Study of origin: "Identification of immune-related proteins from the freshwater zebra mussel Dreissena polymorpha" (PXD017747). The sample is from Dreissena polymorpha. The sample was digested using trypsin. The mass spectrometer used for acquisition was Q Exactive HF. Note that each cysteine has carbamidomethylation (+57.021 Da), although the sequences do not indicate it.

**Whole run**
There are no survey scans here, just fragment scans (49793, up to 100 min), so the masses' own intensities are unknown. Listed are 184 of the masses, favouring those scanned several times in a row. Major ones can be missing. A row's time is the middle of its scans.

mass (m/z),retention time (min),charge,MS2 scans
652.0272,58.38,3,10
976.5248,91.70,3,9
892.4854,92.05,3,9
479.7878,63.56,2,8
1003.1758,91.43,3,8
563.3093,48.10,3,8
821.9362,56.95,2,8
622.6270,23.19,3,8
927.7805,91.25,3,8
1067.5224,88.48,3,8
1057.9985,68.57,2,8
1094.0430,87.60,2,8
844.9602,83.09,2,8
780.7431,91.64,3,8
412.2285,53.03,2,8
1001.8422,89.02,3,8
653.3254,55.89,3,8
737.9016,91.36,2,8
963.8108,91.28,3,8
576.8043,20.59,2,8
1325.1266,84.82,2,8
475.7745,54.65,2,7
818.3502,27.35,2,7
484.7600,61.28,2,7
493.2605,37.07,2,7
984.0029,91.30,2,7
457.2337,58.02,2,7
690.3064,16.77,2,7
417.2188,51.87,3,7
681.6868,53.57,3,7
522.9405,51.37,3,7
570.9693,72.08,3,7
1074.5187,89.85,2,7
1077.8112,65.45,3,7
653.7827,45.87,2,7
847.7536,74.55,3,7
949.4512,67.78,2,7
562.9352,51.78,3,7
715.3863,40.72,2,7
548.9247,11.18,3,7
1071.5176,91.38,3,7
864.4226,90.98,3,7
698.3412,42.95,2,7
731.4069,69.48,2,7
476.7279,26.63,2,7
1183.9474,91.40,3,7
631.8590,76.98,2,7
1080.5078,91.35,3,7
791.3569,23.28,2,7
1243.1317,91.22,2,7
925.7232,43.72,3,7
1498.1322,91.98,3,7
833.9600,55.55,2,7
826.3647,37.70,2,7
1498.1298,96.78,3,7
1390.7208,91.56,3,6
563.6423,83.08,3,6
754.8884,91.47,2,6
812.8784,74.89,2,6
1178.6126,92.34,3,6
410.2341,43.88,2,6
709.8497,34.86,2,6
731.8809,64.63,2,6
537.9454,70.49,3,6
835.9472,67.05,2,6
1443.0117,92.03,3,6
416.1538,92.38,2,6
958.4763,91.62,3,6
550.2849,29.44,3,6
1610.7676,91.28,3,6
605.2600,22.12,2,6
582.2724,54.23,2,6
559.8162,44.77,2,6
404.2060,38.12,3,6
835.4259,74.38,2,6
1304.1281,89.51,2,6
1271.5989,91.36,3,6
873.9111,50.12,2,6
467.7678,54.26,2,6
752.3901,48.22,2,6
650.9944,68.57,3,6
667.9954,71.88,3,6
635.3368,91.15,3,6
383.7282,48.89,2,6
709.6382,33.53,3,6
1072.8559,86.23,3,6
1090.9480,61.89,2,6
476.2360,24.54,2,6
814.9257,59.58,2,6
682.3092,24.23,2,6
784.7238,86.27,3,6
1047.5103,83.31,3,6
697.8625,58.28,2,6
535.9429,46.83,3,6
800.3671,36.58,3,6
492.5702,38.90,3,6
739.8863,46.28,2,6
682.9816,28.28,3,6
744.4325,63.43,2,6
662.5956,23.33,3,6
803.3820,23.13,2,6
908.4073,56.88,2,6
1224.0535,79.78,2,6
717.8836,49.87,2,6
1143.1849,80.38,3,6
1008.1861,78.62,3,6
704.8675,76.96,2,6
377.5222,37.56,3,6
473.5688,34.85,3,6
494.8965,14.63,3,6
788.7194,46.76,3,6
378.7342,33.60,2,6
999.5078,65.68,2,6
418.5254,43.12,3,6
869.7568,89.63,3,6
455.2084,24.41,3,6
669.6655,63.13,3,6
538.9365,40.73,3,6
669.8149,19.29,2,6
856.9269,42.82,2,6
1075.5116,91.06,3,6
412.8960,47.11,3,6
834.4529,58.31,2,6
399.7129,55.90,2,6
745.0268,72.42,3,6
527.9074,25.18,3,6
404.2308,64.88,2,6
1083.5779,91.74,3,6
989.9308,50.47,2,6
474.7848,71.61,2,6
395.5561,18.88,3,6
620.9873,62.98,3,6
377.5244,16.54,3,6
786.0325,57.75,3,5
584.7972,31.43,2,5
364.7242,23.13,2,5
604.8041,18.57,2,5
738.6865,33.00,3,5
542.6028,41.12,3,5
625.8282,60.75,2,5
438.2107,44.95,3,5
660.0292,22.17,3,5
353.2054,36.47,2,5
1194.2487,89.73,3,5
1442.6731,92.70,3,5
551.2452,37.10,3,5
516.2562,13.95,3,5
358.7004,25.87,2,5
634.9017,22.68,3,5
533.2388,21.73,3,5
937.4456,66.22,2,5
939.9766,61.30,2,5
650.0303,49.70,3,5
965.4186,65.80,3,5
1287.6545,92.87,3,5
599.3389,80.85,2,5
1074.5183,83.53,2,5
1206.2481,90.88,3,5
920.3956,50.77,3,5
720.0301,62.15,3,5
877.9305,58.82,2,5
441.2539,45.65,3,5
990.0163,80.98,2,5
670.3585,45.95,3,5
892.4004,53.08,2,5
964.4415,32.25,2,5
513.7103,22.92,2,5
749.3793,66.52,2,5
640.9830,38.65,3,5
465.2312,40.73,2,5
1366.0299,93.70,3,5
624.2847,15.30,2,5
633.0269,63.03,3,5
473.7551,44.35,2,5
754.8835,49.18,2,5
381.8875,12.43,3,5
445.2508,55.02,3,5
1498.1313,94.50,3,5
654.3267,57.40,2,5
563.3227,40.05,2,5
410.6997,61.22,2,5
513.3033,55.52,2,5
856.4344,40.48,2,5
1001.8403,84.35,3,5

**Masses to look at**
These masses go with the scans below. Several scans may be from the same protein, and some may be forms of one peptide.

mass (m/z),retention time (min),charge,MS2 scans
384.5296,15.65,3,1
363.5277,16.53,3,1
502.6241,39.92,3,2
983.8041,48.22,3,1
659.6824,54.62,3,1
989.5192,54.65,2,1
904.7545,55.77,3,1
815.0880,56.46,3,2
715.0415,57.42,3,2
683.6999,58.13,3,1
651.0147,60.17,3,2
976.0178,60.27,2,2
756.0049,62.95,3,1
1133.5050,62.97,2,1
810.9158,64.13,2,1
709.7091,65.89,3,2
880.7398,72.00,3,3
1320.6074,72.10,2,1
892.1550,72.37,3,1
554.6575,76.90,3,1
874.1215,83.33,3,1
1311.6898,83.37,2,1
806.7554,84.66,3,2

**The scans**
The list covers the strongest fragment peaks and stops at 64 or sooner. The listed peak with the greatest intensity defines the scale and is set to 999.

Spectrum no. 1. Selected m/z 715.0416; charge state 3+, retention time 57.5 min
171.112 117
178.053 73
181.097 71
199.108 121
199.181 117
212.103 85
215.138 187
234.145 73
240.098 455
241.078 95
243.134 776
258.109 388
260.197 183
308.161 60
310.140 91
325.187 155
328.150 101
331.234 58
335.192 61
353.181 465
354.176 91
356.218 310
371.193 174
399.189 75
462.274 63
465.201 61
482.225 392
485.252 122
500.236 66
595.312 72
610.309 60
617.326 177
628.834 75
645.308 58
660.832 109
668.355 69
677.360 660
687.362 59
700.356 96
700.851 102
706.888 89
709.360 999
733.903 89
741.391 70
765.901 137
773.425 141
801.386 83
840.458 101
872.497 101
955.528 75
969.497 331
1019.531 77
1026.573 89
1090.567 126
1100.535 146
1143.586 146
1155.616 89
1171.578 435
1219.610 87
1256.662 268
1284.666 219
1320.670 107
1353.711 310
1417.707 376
Proposed sequence: EQLELIPTEAM[+15.9949]VRPGQTSK
Confidence: 0.99
Matched peaks: 709.360 = y13²⁺, 243.134 = LE internal, 677.360 = y13-CH4SO²⁺, 353.181 = b3-H2O, 240.098 = b2-H2O, 482.225 = b4-H2O, 258.109 = b2, 1417.707 = y13, 356.218 = LEL internal, 1353.711 = y13-CH4SO, 1256.662 = y12-CH4SO, 215.138 = LE-CO internal, 617.326 = y6, 371.193 = b3, 773.425 = y7, 765.901 = y14²⁺, 1090.567 = y10, 199.108 = PT internal, 171.112 = PT-CO internal, 660.832 = y12²⁺, 1320.670 = y12, 700.851 = y13-NH3²⁺, 328.150 = PTE internal, 872.497 = y8, 700.356 = y13-H2O²⁺, 310.140 = PTE-H2O internal, 733.903 = y14-CH4SO²⁺, 1026.573 = y10-CH4SO, 1155.616 = y11-CH4SO, 1219.610 = y11, 1019.531 = y9, 628.834 = y12-CH4SO²⁺, 399.189 = PTEA internal, 955.528 = y9-CH4SO, 234.145 = y2, 595.312 = b5-H2O, 181.097 = PT-H2O internal, 500.236 = b4, 335.192 = y3, 610.309 = y11²⁺

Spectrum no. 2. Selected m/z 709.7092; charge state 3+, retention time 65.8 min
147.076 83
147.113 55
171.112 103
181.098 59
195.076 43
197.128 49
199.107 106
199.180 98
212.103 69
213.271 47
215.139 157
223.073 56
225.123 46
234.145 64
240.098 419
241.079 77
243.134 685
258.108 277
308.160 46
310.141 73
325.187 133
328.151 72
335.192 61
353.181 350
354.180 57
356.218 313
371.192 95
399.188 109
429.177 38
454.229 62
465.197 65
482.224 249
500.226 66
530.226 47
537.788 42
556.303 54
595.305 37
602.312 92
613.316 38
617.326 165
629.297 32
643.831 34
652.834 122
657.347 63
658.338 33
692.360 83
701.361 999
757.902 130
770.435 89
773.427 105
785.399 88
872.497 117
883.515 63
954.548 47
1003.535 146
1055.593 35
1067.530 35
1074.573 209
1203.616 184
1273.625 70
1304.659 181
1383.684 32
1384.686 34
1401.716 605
Against scan 1, this peptide measures about 16.00 Da lighter. Shared peaks include scan 1's b2, b3, y2, y3, y6, y7 and y8. Moved by the same mass, divided by the ion's charge: scan 1's y9 to 1003.535, y10 to 1074.573, y11 to 1203.616, y11²⁺ to 602.312, y12 to 1304.659.
Proposed sequence: EQLELIPTEAMVRPGQTSK
Confidence: 0.99
Matched peaks: 701.361 = y13²⁺, 243.134 = LE internal, 1401.716 = y13, 240.098 = b2-H2O, 353.181 = b3-H2O, 356.218 = LEL internal, 258.108 = b2, 482.224 = b4-H2O, 1074.573 = y10, 1203.616 = y11, 1304.659 = y12, 617.326 = y6, 215.139 = LE-CO internal, 1003.535 = y9, 757.902 = y14²⁺, 652.834 = y12²⁺, 872.497 = y8, 399.188 = PTEA internal, 199.107 = PT internal, 773.427 = y7, 171.112 = PT-CO internal, 371.192 = b3, 602.312 = y11²⁺, 692.360 = y13-H2O²⁺, 241.079 = b2-NH3, 310.141 = PTE-H2O internal, 328.151 = PTE internal, 234.145 = y2, 335.192 = y3, 181.098 = PT-H2O internal, 147.113 = y1, 530.226 = PTEAM internal, 225.123 = LE-H2O internal, 537.788 = y10²⁺, 613.316 = b5, 595.305 = b5-H2O, 643.831 = y12-H2O²⁺, 1384.686 = y13-NH3, 629.297 = PTEAMV internal
Probably mixed in: QSFTAIITPFHR/2 at m/z 709.38, with 556.303 = y4, 657.347 = y5, 770.435 = y6, 883.515 = y7, 954.548 = y8, 1055.593 = y9

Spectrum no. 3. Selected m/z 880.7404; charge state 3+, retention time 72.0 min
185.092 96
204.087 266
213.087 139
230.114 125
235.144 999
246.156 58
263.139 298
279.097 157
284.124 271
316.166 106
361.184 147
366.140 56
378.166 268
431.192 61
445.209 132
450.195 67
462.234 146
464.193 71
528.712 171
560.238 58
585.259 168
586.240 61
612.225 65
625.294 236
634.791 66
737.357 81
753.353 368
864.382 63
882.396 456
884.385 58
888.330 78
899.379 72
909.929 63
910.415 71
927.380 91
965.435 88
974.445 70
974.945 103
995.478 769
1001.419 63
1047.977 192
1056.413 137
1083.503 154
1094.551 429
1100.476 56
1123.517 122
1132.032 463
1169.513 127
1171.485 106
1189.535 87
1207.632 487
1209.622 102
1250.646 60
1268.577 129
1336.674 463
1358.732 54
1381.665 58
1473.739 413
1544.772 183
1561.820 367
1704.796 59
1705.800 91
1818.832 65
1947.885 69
Proposed sequence: VYDPAFENCAHELVLEQYTGER
Confidence: 0.99
Matched peaks: 235.144 = a2, 995.478 = y8, 1207.632 = y10, 1132.032 = y19²⁺, 1336.674 = y11, 882.396 = y7, 1094.551 = y9, 1473.739 = y12, 753.353 = y6, 263.139 = b2, 284.124 = DPA internal, 378.166 = b3, 625.294 = y5, 1047.977 = y17²⁺, 1544.772 = y13, 279.097 = YD internal, 1083.503 = y18²⁺, 361.184 = y3, 462.234 = y4, 213.087 = DP internal, 445.209 = y4-NH3, 1123.517 = y19-NH3²⁺, 316.166 = PAF internal, 974.945 = y16²⁺ 13C, 185.092 = DP-CO internal, 1705.800 = y14 13C, 965.435 = y16-H2O²⁺, 1189.535 = y20²⁺, 974.445 = y16²⁺, 1947.885 = y16, 1818.832 = y15, 909.929 = y15²⁺, 864.382 = y7-H2O, 431.192 = DPAF internal, 1704.796 = y14

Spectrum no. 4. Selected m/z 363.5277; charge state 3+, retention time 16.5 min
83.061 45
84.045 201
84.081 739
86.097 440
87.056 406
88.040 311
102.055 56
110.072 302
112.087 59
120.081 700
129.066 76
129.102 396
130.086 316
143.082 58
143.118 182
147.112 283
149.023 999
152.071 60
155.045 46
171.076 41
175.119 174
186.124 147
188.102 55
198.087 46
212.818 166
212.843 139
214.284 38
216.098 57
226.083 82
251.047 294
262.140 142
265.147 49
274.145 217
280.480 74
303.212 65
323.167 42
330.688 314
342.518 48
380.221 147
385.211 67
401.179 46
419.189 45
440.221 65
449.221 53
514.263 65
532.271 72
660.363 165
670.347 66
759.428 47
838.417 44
Proposed sequence: NTNVLREDK
Confidence: 0.99
Matched peaks: 84.081 = Imm-K-NH3, 86.097 = Imm-L/I, 87.056 = a1, 129.102 = y1-H2O, 130.086 = y1-NH3, 330.688 = y5²⁺, 88.040 = Imm-D, 147.112 = y1, 274.145 = y4²⁺, 84.045 = Imm-E-H2O, 660.363 = y5, 380.221 = y6²⁺, 262.140 = y2, 514.263 = LRED internal, 112.087 = Imm-R-NH3, 216.098 = b2, 102.055 = Imm-E, 188.102 = a2, 759.428 = y6, 401.179 = RED internal, 198.087 = b2-H2O

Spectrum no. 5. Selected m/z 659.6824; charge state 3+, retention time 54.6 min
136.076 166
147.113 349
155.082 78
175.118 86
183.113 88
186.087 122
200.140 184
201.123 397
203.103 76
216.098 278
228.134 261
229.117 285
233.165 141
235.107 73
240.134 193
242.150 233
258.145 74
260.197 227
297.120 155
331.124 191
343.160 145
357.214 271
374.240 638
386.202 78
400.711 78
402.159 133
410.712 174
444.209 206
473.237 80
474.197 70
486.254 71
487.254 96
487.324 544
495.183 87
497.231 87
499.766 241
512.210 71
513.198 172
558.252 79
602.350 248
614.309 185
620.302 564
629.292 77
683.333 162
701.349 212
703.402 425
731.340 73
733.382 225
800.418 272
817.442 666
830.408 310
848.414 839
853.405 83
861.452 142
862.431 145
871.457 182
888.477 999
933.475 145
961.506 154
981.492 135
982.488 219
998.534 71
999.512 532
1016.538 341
Proposed sequence: VEKEGASFIQANTDINIK
Confidence: 0.99
Matched peaks: 888.477 = y8, 848.414 = b8, 817.442 = y7, 374.240 = y3, 487.324 = y4, 999.512 = y9-NH3, 703.402 = y6, 201.123 = a2, 147.113 = y1, 1016.538 = y9, 830.408 = b8-H2O, 229.117 = b2, 216.098 = NT internal, 800.418 = y7-NH3, 357.214 = b3, 228.134 = IN internal, 602.350 = y5, 499.766 = y9-H2O²⁺, 242.150 = IQ internal, 260.197 = y2, 701.349 = b7, 444.209 = EKEG internal, 240.134 = EK-H2O internal, 331.124 = NTD internal, 614.309 = b6, 200.140 = IN-CO internal, 871.457 = y8-NH3, 683.333 = b7-H2O, 961.506 = b9, 343.160 = DIN internal, 402.159 = ANTD internal, 186.087 = AN internal, 400.711 = y7-NH3²⁺, 386.202 = KEGA internal, 258.145 = EK internal, 235.107 = SF internal, 998.534 = y9-H2O, 486.254 = b4

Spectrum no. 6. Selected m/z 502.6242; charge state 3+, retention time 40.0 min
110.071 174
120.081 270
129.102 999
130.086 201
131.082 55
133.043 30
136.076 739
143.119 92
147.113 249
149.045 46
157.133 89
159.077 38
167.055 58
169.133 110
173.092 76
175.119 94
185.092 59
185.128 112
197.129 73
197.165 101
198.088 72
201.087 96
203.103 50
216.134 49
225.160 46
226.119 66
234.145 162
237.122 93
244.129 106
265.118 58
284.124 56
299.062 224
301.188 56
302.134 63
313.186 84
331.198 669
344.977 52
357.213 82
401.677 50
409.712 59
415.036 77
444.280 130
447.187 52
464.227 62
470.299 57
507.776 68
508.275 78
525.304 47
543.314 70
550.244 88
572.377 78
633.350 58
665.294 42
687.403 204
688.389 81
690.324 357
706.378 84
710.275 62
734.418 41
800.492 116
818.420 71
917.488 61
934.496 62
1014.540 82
Proposed sequence: KLAETYIDKLPSK
Confidence: 0.99
Matched peaks: 129.102 = y1-H2O, 136.076 = Imm-Y, 331.198 = y3, 147.113 = y1, 687.403 = y6, 130.086 = y1-NH3, 234.145 = y2, 444.280 = y4, 800.492 = y7, 706.378 = b6, 313.186 = y3-H2O, 357.213 = IDK internal, 572.377 = y5, 543.314 = b5, 302.134 = AET internal, 934.496 = b8, 470.299 = IDKL internal, 284.124 = AET-H2O internal, 216.134 = y2-H2O, 525.304 = b5-H2O, 225.160 = b2-NH3

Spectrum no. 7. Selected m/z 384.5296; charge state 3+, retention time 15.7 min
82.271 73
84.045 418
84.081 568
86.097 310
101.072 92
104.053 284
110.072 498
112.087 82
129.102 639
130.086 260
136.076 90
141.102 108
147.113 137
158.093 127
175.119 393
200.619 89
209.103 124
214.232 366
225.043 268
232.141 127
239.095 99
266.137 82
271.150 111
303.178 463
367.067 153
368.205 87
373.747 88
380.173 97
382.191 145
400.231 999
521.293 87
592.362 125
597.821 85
Proposed sequence: MLHANGQPAGR
Confidence: 0.98
Matched peaks: 400.231 = y4, 110.072 = Imm-H, 303.178 = y3, 84.045 = Imm-Q-NH3, 175.119 = y1, 86.097 = Imm-L/I, 104.053 = Imm-M, 382.191 = b3, 158.093 = y1-NH3, 232.141 = y2, 209.103 = HA internal, 101.072 = Imm-Q, 200.619 = y4²⁺, 112.087 = Imm-R-NH3

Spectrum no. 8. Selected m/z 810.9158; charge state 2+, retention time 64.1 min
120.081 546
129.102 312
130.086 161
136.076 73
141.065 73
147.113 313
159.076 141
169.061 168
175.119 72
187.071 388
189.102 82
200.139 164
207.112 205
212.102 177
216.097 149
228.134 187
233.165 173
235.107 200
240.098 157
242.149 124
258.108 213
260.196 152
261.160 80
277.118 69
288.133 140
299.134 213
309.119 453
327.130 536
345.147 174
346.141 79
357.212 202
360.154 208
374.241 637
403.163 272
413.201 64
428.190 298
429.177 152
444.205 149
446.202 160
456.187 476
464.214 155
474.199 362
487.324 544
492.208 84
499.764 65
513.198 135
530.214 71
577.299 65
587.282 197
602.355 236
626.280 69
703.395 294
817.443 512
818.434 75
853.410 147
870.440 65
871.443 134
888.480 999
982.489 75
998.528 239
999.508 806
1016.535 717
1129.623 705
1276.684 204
Relative to scan 5, this peptide measures about 356.21 Da lighter. Shared peaks include scan 5's y2, y3, y4, y5, y6, y7, y8 and y9. Moved by the same mass: that scan's b6 to 258.108 (b3 here), b7 to 345.147 (b4 here), b8 to 492.208 (b5 here).
Proposed sequence: EGASFIQANTDINIK
Confidence: 0.99
Matched peaks: 888.480 = y8, 999.508 = y9-NH3, 1016.535 = y9, 1129.623 = y10, 374.241 = y3, 120.081 = Imm-F, 487.324 = y4, 327.130 = b4-H2O, 817.443 = y7, 187.071 = b2, 474.199 = b5-H2O, 147.113 = y1, 129.102 = y1-H2O, 703.395 = y6, 998.528 = y9-H2O, 602.355 = y5, 258.108 = b3, 207.112 = SF-CO internal, 1276.684 = y11, 357.212 = y3-NH3, 235.107 = SF internal, 587.282 = b6-H2O, 228.134 = IN internal, 345.147 = b4, 233.165 = FI-CO internal, 169.061 = b2-H2O, 200.139 = IN-CO internal, 130.086 = y1-NH3, 240.098 = b3-H2O, 464.214 = a5, 260.196 = y2, 216.097 = NT internal, 159.076 = a2, 871.443 = y8-NH3, 242.149 = IQ internal, 492.208 = b5, 261.160 = FI internal, 499.764 = y9-H2O²⁺

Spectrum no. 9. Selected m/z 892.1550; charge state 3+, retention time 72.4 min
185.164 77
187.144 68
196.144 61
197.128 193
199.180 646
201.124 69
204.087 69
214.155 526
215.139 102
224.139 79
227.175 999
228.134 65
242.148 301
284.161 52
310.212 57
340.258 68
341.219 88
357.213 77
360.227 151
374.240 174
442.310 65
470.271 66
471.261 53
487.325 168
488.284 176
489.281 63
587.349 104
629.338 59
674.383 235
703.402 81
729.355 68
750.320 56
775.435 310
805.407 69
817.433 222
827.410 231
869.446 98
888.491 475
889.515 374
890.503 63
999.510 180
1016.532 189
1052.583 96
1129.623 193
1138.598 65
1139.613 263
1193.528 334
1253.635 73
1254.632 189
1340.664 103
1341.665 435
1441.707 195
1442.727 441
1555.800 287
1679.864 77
Proposed sequence: QIVVEKVEKEGASFIQANTDINIK with an M+1 precursor
Confidence: 0.90
Matched peaks: 214.155 = a2, 888.491 = y8, 242.148 = b2, 817.433 = y7, 1129.623 = y10, 1016.532 = y9, 999.510 = y9-NH3, 374.240 = y3, 487.325 = y4, 341.219 = b3, 703.402 = y6, 224.139 = b2-H2O, 357.213 = y3-NH3

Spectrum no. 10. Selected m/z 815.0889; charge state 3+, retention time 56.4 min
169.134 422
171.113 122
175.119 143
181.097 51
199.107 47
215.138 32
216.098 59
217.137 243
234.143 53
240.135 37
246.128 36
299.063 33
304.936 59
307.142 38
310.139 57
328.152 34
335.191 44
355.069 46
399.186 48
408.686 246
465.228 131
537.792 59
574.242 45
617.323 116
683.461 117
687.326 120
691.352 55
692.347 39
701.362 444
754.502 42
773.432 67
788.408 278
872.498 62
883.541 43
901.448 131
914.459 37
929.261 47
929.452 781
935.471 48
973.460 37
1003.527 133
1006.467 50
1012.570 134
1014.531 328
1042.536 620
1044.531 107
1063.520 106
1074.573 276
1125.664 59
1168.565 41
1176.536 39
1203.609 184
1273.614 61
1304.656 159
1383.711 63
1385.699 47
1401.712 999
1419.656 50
Relative to scan 2, this peptide measures about 316.14 Da heavier. The peaks in common include that scan's y8, y9, y10, y10²⁺, y11, y12, y13 and y13²⁺. Moved by the same mass: scan 2's b2 to 574.242 (b4 here), b3 to 687.326 (b5 here), b5 to 929.452 (b7 here).
Proposed sequence: CREQLELIPTEAMVRPGQTSK
Confidence: 0.99
Matched peaks: 1401.712 = y13, 929.452 = b7, 1042.536 = b8, 701.362 = y13²⁺, 1074.573 = y10, 408.686 = b6²⁺, 1203.609 = y11, 1304.656 = y12, 1003.527 = y9, 465.228 = b7²⁺, 171.113 = PT-CO internal, 687.326 = b5, 617.323 = y6, 773.432 = y7, 1383.711 = y13-H2O, 872.498 = y8, 537.792 = y10²⁺, 310.139 = PTE-H2O internal, 234.143 = y2, 181.097 = PT-H2O internal, 399.186 = PTEA internal, 199.107 = PT internal, 574.242 = b4, 335.191 = y3, 692.347 = y13-H2O²⁺, 328.152 = PTE internal
Probably mixed in: KEVYEYKSPEEEFPSGMLQR/3 at m/z 816.06, with 175.119 = y1, 691.352 = y6, 788.408 = y7, 935.471 = y8, 1419.656 = y12

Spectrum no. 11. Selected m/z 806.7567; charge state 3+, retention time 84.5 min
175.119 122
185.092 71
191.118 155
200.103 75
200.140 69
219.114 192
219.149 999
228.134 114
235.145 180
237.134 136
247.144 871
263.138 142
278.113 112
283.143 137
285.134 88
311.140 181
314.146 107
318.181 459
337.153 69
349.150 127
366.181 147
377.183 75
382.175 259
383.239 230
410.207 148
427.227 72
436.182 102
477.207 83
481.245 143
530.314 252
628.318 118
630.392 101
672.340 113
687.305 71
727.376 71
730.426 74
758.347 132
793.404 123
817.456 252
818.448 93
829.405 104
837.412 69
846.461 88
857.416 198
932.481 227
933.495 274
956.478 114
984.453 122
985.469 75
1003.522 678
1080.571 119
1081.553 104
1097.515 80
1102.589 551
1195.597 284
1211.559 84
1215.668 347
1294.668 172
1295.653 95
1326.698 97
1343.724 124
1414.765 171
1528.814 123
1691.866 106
Proposed sequence: VFAFYVYNAQLVADSSIFHVK
Confidence: 0.99
Matched peaks: 219.149 = a2, 247.144 = b2, 1003.522 = y9, 1102.589 = y10, 318.181 = b3, 1215.668 = y11, 382.175 = AFY internal, 817.456 = y7, 530.314 = y4, 383.239 = y3, 932.481 = y8, 219.114 = FA internal, 311.140 = FY internal, 235.145 = YV-CO internal, 1414.765 = y13, 191.118 = FA-CO internal, 410.207 = FYV internal, 366.181 = FAF internal, 481.245 = AFYV internal, 263.138 = YV internal, 283.143 = FY-CO internal, 237.134 = HV internal, 349.150 = YNA internal, 1343.724 = y12, 1528.814 = y14, 628.318 = b5, 278.113 = YN internal, 314.146 = NAQ internal, 1691.866 = y15, 1326.698 = y12-NH3, 285.134 = FH internal, 477.207 = YNAQ internal, 200.103 = AQ internal, 377.183 = VYN internal, 730.426 = y6, 427.227 = NAQL internal, 727.376 = b6

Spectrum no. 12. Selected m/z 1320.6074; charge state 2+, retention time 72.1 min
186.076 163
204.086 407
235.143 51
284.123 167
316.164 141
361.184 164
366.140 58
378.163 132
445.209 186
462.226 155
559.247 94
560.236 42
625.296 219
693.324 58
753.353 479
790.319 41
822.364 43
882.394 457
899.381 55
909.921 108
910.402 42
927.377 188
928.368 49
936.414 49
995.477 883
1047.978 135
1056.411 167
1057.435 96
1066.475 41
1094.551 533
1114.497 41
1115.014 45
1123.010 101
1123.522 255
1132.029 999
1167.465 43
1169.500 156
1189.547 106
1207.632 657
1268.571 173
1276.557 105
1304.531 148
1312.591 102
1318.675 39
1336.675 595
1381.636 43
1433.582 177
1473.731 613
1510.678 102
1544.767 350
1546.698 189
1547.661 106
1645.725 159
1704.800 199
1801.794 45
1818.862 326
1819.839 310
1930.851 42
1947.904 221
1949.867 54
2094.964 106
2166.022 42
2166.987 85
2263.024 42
The same neutral mass as scan 3, in a different charge state and at about the same time. The peaks in common include that scan's y13, y14, y15, y15²⁺, y16, y17²⁺, y19²⁺ and y20²⁺.
Proposed sequence: VYDPAFENCAHELVLEQYTGER
Confidence: 0.99
Matched peaks: 1132.029 = y19²⁺, 995.477 = y8, 1207.632 = y10, 1473.731 = y12, 1336.675 = y11, 1094.551 = y9, 753.353 = y6, 882.394 = y7, 1544.767 = y13, 1818.862 = y15, 1123.522 = y19-NH3²⁺, 1947.904 = y16, 625.296 = y5, 1704.800 = y14, 445.209 = y4-NH3, 1433.582 = b12, 284.123 = DPA internal, 361.184 = y3, 1645.725 = b14, 462.226 = y4, 1304.531 = b11, 316.164 = PAF internal, 1047.978 = y17²⁺, 378.163 = b3, 909.921 = y15²⁺, 2094.964 = y17, 1189.547 = y20²⁺, 1123.010 = y19-H2O²⁺, 559.247 = PAFEN internal, 693.324 = b6, 235.143 = a2, 936.414 = b8, 1801.794 = y15-NH3, 1167.465 = b10, 822.364 = b7, 1930.851 = y16-NH3, 2263.024 = y19, 2166.022 = y18, 1318.675 = y11-H2O

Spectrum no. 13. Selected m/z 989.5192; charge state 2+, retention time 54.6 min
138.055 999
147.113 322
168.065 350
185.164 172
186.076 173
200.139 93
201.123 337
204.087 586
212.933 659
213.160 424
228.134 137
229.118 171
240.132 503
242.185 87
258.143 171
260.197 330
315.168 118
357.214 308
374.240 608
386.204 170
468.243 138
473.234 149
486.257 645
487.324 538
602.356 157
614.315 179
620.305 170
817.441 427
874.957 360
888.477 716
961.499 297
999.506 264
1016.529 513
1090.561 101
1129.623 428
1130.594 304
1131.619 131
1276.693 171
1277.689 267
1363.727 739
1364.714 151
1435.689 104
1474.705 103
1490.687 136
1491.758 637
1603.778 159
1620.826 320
Proposed sequence: VEKEGASFIQANTDINIK with an M+1 precursor
Confidence: 0.99
Matched peaks: 1363.727 = y12, 888.477 = y8, 486.257 = b4, 374.240 = y3, 487.324 = y4, 1016.529 = y9, 240.132 = EK-H2O internal, 1129.623 = y10, 817.441 = y7, 874.957 = y16²⁺, 201.123 = a2, 260.197 = y2, 147.113 = y1, 1620.826 = y15, 357.214 = b3, 961.499 = b9, 1277.689 = y11 13C, 999.506 = y9-NH3, 614.315 = b6, 258.143 = EK internal, 1276.693 = y11, 229.118 = b2, 386.204 = KEGA internal, 602.356 = y5, 468.243 = b4-H2O, 228.134 = IN internal, 315.168 = KEG internal, 200.139 = IN-CO internal, 242.185 = y2-H2O

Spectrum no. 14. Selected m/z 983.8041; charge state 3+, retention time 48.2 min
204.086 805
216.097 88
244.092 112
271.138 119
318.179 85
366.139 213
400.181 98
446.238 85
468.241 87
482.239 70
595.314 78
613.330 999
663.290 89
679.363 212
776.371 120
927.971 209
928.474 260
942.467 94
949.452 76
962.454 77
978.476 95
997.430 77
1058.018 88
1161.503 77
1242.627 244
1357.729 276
Proposed sequence: NTNVLREDKIFNEM[+15.9949]EAHDLGCGAGGGK with an M+1 precursor
Confidence: 0.55
Matched peaks: 776.371 = y9, 942.467 = b8, 663.290 = y8, 216.097 = b2, 318.179 = y4, 446.238 = y6

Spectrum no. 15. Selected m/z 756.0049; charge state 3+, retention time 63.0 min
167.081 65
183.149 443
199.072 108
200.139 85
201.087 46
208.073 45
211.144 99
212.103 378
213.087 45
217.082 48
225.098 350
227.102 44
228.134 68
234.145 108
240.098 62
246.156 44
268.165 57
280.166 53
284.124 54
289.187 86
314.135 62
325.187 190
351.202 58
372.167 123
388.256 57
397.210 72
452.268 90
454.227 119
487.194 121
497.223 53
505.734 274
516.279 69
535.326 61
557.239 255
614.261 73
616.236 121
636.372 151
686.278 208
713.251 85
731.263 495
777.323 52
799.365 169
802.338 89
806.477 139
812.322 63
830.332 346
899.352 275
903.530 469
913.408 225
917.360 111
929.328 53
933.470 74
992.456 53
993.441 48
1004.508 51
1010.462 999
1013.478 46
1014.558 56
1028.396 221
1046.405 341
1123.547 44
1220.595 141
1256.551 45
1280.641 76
Proposed sequence: SHFDEDVSEPIPNIECYSK
Confidence: 0.99
Matched peaks: 1010.462 = y8, 731.263 = b6, 183.149 = PI-CO internal, 212.103 = PN internal, 225.098 = b2, 830.332 = b7, 1046.405 = b9, 899.352 = b8-H2O, 505.734 = y8²⁺, 557.239 = y4, 913.408 = y7, 1028.396 = b9-H2O, 686.278 = y5, 325.187 = IPN internal, 799.365 = y6, 1220.595 = y10, 372.167 = b3, 487.194 = b4, 616.236 = b5, 454.227 = PNIE internal, 917.360 = b8, 199.072 = SE-H2O internal, 234.145 = y2, 211.144 = PI internal, 802.338 = a7, 200.139 = NI-CO internal, 713.251 = b6-H2O, 614.261 = PNIEC internal, 397.210 = y3, 228.134 = NI internal, 812.322 = b7-H2O, 314.135 = SEP internal, 497.223 = y8-NH3²⁺, 992.456 = y8-H2O, 777.323 = PNIECY internal, 217.082 = SE internal, 993.441 = y8-NH3, 1256.551 = b11, 1123.547 = y9, 227.102 = EP internal
Probably mixed in: IKDQTFAEATEQPGITFVAAK/3 at m/z 755.73, with 289.187 = y3, 388.256 = y4, 535.326 = y5, 636.372 = y6, 806.477 = y8, 903.530 = y9, 933.470 = b8, 1004.508 = b9

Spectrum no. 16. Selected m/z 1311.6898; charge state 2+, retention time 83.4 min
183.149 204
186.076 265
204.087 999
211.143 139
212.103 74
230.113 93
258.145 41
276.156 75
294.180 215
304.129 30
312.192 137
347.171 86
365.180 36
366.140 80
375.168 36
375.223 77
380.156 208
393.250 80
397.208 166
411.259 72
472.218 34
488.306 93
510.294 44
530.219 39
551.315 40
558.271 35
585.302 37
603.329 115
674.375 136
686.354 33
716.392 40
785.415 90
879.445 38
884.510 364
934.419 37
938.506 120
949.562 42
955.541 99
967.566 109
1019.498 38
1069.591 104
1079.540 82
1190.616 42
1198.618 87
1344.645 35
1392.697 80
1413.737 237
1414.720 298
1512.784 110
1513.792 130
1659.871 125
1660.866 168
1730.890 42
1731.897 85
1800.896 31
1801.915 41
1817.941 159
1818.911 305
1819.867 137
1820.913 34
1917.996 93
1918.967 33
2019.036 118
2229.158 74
Proposed sequence: AGTYPITVSAFVTN[+0.9840]ENAPIADIVEK with an M+1 precursor
Confidence: 0.85
Alternative assignments: AGTYPITVSAFVTNENAPIADIVEK with an M+2 precursor - 0.05
A deamidated peptide is hard to tell from a heavier isotope of the unmodified one.
Matched peaks, assuming the first: 884.510 = y8, 1818.911 = y17, 1414.720 = y13, 294.180 = PIT-H2O internal, 183.149 = PI-CO internal, 1660.866 = y15, 397.208 = PIAD internal, 211.143 = PI internal, 312.192 = PIT internal, 674.375 = y6, 1513.792 = y14, 938.506 = y9-NH3, 2019.036 = b20, 603.329 = y5, 1069.591 = y10, 955.541 = y9, 230.113 = b3, 1917.996 = y18, 488.306 = y4, 785.415 = b8-H2O, 1198.618 = y11, 1731.897 = y16, 375.223 = y3, 276.156 = y2, 2229.158 = y21, 212.103 = b3-H2O, 411.259 = PITV internal, 510.294 = PIADI internal, 1801.915 = y17-NH3, 258.145 = y2-H2O, 585.302 = b6-H2O, 375.168 = b4-H2O, 472.218 = b5-H2O, 686.354 = b7-H2O, 1800.896 = y17-H2O

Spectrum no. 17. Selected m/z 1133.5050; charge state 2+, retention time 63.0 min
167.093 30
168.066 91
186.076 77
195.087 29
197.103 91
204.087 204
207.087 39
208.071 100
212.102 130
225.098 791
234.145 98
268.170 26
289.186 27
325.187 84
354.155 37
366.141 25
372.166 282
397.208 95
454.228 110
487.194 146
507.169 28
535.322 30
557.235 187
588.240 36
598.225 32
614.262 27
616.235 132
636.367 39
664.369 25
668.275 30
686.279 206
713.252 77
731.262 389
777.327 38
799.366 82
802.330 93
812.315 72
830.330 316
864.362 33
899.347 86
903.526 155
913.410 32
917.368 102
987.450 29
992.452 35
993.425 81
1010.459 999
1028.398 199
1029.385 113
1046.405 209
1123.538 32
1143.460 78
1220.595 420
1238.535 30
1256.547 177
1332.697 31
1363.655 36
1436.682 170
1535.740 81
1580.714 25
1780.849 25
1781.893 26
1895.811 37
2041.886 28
The same neutral mass as scan 15, at another charge and at about the same time. The peaks in common include scan 15's y3, y4, y5, y6, y7, y8, y9 and y10.
Proposed sequence: SHFDEDVSEPIPNIECYSK
Confidence: 0.99
Matched peaks: 1010.459 = y8, 225.098 = b2, 1220.595 = y10, 731.262 = b6, 830.330 = b7, 372.166 = b3, 1046.405 = b9, 686.279 = y5, 1028.398 = b9-H2O, 557.235 = y4, 1256.547 = b11, 1436.682 = y12, 487.194 = b4, 616.235 = b5, 212.102 = PN internal, 454.228 = PNIE internal, 917.368 = b8, 234.145 = y2, 397.208 = y3, 197.103 = a2, 899.347 = b8-H2O, 325.187 = IPN internal, 799.366 = y6, 1535.740 = y13, 993.425 = y8-NH3, 1143.460 = b10, 713.252 = b6-H2O, 812.315 = b7-H2O, 207.087 = b2-H2O, 777.327 = PNIECY internal, 354.155 = b3-H2O, 588.240 = a5, 992.452 = y8-H2O, 1123.538 = y9, 913.410 = y7, 598.225 = b5-H2O, 535.322 = PIPNI internal, 668.275 = y5-H2O, 1238.535 = b11-H2O, 2041.886 = y17, 507.169 = FDED internal, 614.262 = PNIEC internal, 1580.714 = b14, 664.369 = PIPNIE internal

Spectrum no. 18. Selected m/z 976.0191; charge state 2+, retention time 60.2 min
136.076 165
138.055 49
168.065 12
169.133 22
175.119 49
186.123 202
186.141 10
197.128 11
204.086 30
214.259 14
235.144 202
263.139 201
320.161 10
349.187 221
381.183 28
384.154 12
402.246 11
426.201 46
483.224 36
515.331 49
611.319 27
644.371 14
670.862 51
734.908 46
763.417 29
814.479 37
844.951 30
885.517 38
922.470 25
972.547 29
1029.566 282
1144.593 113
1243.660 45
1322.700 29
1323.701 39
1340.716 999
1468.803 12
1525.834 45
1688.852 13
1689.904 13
Proposed sequence: YVYGKPVDGSAGLEINIR
Confidence: 0.99
Matched peaks: 1340.716 = y13, 1029.566 = y10, 349.187 = YGK internal, 186.123 = GK internal, 235.144 = a2, 263.139 = b2, 136.076 = Imm-Y, 1144.593 = y11, 670.862 = y13²⁺, 515.331 = y4, 175.119 = y1, 734.908 = y14²⁺, 426.201 = b3, 1243.660 = y12, 1525.834 = y15, 1323.701 = y13-NH3, 885.517 = y8, 814.479 = y7, 483.224 = b4, 844.951 = y16²⁺, 763.417 = y15²⁺, 1322.700 = y13-H2O, 972.547 = y9, 611.319 = b5, 922.470 = b8, 169.133 = PV-CO internal, 644.371 = y5, 1468.803 = y14, 197.128 = PV internal, 402.246 = y3, 320.161 = VYG internal

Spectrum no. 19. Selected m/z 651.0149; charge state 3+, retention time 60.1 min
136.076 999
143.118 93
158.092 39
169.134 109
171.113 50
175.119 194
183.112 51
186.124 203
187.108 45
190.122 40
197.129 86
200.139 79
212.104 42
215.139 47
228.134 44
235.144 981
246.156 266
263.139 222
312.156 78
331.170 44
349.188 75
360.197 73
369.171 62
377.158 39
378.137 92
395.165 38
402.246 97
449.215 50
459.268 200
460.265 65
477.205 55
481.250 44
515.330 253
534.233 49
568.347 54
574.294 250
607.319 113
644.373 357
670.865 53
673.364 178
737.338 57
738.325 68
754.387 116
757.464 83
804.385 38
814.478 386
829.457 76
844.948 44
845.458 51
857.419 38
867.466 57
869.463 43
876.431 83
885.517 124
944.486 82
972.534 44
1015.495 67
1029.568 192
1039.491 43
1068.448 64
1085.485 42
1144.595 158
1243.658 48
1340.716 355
Same neutral mass as scan 18, in a different charge state and at about the same time. The peaks in common include that scan's y7, y8, y10, y11, y12, y13, y13²⁺ and y16²⁺.
Proposed sequence: YVYGKPVDGSAGLEINIR
Confidence: 0.99
Matched peaks: 136.076 = Imm-Y, 235.144 = a2, 814.478 = y7, 644.373 = y5, 1340.716 = y13, 515.330 = y4, 263.139 = b2, 186.124 = GK internal, 175.119 = y1, 1029.568 = y10, 1144.595 = y11, 885.517 = y8, 169.134 = PV-CO internal, 402.246 = y3, 143.118 = GL-CO internal, 197.129 = PV internal, 757.464 = y6, 200.139 = IN-CO internal, 312.156 = PVD internal, 349.188 = YGK internal, 670.865 = y13²⁺, 845.458 = y16²⁺ 13C, 171.113 = GL internal, 1243.658 = y12, 844.948 = y16²⁺, 228.134 = IN internal, 158.092 = y1-NH3

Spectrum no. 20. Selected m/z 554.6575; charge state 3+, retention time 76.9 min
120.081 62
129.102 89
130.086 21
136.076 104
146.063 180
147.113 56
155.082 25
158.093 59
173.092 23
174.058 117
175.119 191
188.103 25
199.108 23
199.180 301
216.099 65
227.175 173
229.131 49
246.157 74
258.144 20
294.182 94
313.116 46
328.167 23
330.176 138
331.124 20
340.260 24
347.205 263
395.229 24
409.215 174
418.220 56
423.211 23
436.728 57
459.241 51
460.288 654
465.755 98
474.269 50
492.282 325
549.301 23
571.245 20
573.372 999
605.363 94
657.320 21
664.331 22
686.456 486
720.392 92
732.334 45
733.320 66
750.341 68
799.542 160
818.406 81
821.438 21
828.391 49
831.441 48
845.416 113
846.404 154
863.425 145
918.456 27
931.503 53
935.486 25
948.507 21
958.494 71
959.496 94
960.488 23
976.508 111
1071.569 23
Proposed sequence: QADKYSGILILITAR
Confidence: 0.99
Matched peaks: 573.372 = y5, 460.288 = y4, 686.456 = y6, 199.180 = IL-CO internal, 347.205 = y3, 175.119 = y1, 227.175 = IL internal, 799.542 = y7, 846.404 = b8-NH3, 863.425 = b8, 330.176 = y3-NH3, 845.416 = b8-H2O, 976.508 = b9, 136.076 = Imm-Y, 246.157 = y2, 958.494 = b9-H2O, 750.341 = b7, 733.320 = b7-NH3, 158.093 = y1-NH3, 229.131 = y2-NH3, 732.334 = b7-H2O, 155.082 = TA-H2O internal, 340.260 = ILI internal, 173.092 = TA internal, 423.211 = b8-H2O²⁺, 258.144 = SGI internal

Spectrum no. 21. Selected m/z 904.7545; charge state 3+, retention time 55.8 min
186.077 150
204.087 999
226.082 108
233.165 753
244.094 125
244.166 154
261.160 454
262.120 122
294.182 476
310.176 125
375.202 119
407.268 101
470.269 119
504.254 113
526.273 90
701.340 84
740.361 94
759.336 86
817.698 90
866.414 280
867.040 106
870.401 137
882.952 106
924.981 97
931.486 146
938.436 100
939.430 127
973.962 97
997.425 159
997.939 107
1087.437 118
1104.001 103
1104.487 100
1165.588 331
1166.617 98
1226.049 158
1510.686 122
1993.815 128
Proposed sequence: IFNEMEAHDLGCGAGGGKNSEEIFK with an M+2 precursor
Confidence: 0.90
Matched peaks: 233.165 = a2, 294.182 = y2, 261.160 = b2, 1165.588 = y11, 866.414 = y7, 244.094 = NE internal, 262.120 = FN internal, 1510.686 = y15, 375.202 = b3, 1087.437 = b9, 504.254 = b4, 226.082 = NE-H2O internal, 1104.001 = y21²⁺, 407.268 = y3, 938.436 = y18²⁺, 973.962 = y19²⁺, 526.273 = y9²⁺

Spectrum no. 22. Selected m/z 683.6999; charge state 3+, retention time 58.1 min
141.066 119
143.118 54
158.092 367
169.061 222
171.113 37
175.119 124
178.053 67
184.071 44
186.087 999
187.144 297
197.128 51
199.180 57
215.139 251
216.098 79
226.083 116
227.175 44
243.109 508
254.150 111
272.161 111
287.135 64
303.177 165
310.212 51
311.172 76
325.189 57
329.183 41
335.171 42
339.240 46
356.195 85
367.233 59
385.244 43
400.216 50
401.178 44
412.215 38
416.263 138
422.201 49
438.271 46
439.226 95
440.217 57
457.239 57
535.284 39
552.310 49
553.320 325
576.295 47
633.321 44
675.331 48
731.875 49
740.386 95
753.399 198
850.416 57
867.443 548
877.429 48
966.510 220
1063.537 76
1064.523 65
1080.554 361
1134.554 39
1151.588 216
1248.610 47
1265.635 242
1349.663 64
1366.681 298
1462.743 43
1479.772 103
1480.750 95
Proposed sequence: NAGLTILTNANVNAEHIQR
Confidence: 0.99
Matched peaks: 186.087 = b2, 867.443 = y7, 243.109 = b3, 158.092 = a2, 1080.554 = y9, 553.320 = y4, 1366.681 = y12, 187.144 = LT-CO internal, 215.139 = LT internal, 1265.635 = y11, 169.061 = b2-NH3, 966.510 = y8, 1151.588 = y10, 753.399 = y6, 303.177 = y2, 416.263 = y3, 175.119 = y1, 226.083 = b3-NH3, 272.161 = GLT internal, 254.150 = GLT-H2O internal, 1479.772 = y13, 439.226 = b5-H2O, 740.386 = y13²⁺, 356.195 = b4, 216.098 = TN internal, 311.172 = LTN-H2O internal, 1063.537 = y9-NH3, 1349.663 = y12-NH3, 287.135 = TNA internal, 440.217 = b5-NH3, 850.416 = y7-NH3, 199.180 = IL-CO internal, 457.239 = b5, 143.118 = GL-CO internal, 197.128 = LT-H2O internal, 400.216 = LTNA internal, 731.875 = y13-NH3²⁺, 552.310 = b6-H2O, 675.331 = y12-NH3²⁺, 1248.610 = y11-NH3, 576.295 = y10²⁺, 401.178 = TNAN internal, 227.175 = IL internal, 633.321 = y11²⁺, 1462.743 = y13-NH3, 385.244 = GLTI internal, 329.183 = LTN internal, 1134.554 = y10-NH3, 171.113 = GL internal

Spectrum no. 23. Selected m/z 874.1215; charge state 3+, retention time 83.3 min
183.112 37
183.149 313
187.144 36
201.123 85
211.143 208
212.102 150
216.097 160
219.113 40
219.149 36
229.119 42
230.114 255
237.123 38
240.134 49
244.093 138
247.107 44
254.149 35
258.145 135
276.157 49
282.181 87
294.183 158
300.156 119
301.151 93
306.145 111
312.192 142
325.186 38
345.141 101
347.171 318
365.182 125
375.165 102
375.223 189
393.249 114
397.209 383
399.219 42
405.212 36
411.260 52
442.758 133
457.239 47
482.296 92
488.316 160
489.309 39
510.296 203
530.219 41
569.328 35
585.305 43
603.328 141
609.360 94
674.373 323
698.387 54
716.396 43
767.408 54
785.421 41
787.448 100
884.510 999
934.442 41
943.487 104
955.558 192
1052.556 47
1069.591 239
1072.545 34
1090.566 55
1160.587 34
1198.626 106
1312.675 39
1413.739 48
Proposed sequence: AGTYPITVSAFVTNENAPIADIVEK
Confidence: 0.99
Matched peaks: 884.510 = y8, 397.209 = PIAD internal, 674.373 = y6, 183.149 = PI-CO internal, 230.114 = b3, 1069.591 = y10, 211.143 = PI internal, 510.296 = PIADI internal, 955.558 = y9, 375.223 = y3, 488.316 = y4, 216.097 = TN internal, 294.183 = PIT-H2O internal, 212.102 = b3-H2O, 312.192 = PIT internal, 603.328 = y5, 244.093 = NE internal, 258.145 = y2-H2O, 442.758 = y8²⁺, 300.156 = IAD internal, 306.145 = SAF internal, 1198.626 = y11, 943.487 = b10-H2O, 375.165 = b4-H2O, 345.141 = TNE internal, 787.448 = y7, 609.360 = PIADIV internal, 282.181 = API internal, 201.123 = TV internal, 1090.566 = b11-H2O, 411.260 = PITV internal, 276.157 = y2, 1413.739 = y13, 1052.556 = y10-NH3, 585.305 = b6-H2O, 229.119 = DI internal, 785.421 = b8-H2O, 219.113 = AF internal, 1312.675 = y12, 183.112 = TV-H2O internal, 405.212 = VSAF internal, 569.328 = PITVSA internal

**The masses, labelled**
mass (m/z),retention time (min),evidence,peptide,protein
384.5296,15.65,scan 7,MLHANGQPAGR,NTR domain-containing protein (A0A9D4DN93)
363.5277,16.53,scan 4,NTNVLREDK,NTR domain-containing protein (A0A9D4DN93)
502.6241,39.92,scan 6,KLAETYIDKLPSK,NTR domain-containing protein (A0A9D4DN93)
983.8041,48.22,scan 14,NTNVLREDKIFNEM[+15.9949]EAHDLGCGAGGGK with an M+1 precursor (uncertain),"NTR domain-containing protein (A0A9D4DN93), if the peptide is right"
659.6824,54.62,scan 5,VEKEGASFIQANTDINIK,NTR domain-containing protein (A0A9D4DN93)
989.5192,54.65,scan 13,VEKEGASFIQANTDINIK with an M+1 precursor,NTR domain-containing protein (A0A9D4DN93)
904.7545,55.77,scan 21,IFNEMEAHDLGCGAGGGKNSEEIFK with an M+2 precursor,NTR domain-containing protein (A0A9D4DN93)
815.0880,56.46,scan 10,CREQLELIPTEAMVRPGQTSK,NTR domain-containing protein (A0A9D4DN93)
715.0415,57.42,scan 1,EQLELIPTEAM[+15.9949]VRPGQTSK,NTR domain-containing protein (A0A9D4DN93)
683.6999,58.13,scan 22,NAGLTILTNANVNAEHIQR,NTR domain-containing protein (A0A9D4DN93)
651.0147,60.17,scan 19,YVYGKPVDGSAGLEINIR,NTR domain-containing protein (A0A9D4DN93)
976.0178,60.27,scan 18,YVYGKPVDGSAGLEINIR,NTR domain-containing protein (A0A9D4DN93)
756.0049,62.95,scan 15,SHFDEDVSEPIPNIECYSK,NTR domain-containing protein (A0A9D4DN93)
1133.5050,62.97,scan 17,SHFDEDVSEPIPNIECYSK,NTR domain-containing protein (A0A9D4DN93)
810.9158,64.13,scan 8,EGASFIQANTDINIK,NTR domain-containing protein (A0A9D4DN93)
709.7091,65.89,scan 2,EQLELIPTEAMVRPGQTSK,NTR domain-containing protein (A0A9D4DN93)
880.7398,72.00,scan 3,VYDPAFENCAHELVLEQYTGER,NTR domain-containing protein (A0A9D4DN93)
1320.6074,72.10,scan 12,VYDPAFENCAHELVLEQYTGER,NTR domain-containing protein (A0A9D4DN93)
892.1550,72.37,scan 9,QIVVEKVEKEGASFIQANTDINIK with an M+1 precursor,NTR domain-containing protein (A0A9D4DN93)
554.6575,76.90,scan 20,QADKYSGILILITAR,NTR domain-containing protein (A0A9D4DN93)
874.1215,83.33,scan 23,AGTYPITVSAFVTNENAPIADIVEK,a variant or close relative of NTR domain-containing protein (A0A9D4DN93)
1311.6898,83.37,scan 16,AGTYPITVSAFVTN[+0.9840]ENAPIADIVEK with an M+1 precursor,a variant or close relative of NTR domain-containing protein (A0A9D4DN93)
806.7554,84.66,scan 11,VFAFYVYNAQLVADSSIFHVK,NTR domain-containing protein (A0A9D4DN93)

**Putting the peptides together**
- Scans 1, 2, 3, 4, 5, 6, 7, 8, 9, 10, 11, 12, 13, 15, 16, 17, 18, 19, 20, 21, 22 and 23: 16 peptides of NTR domain-containing protein (DPMN_187031, A0A9D4DN93) or of its close relatives. Scan 14 may belong here too.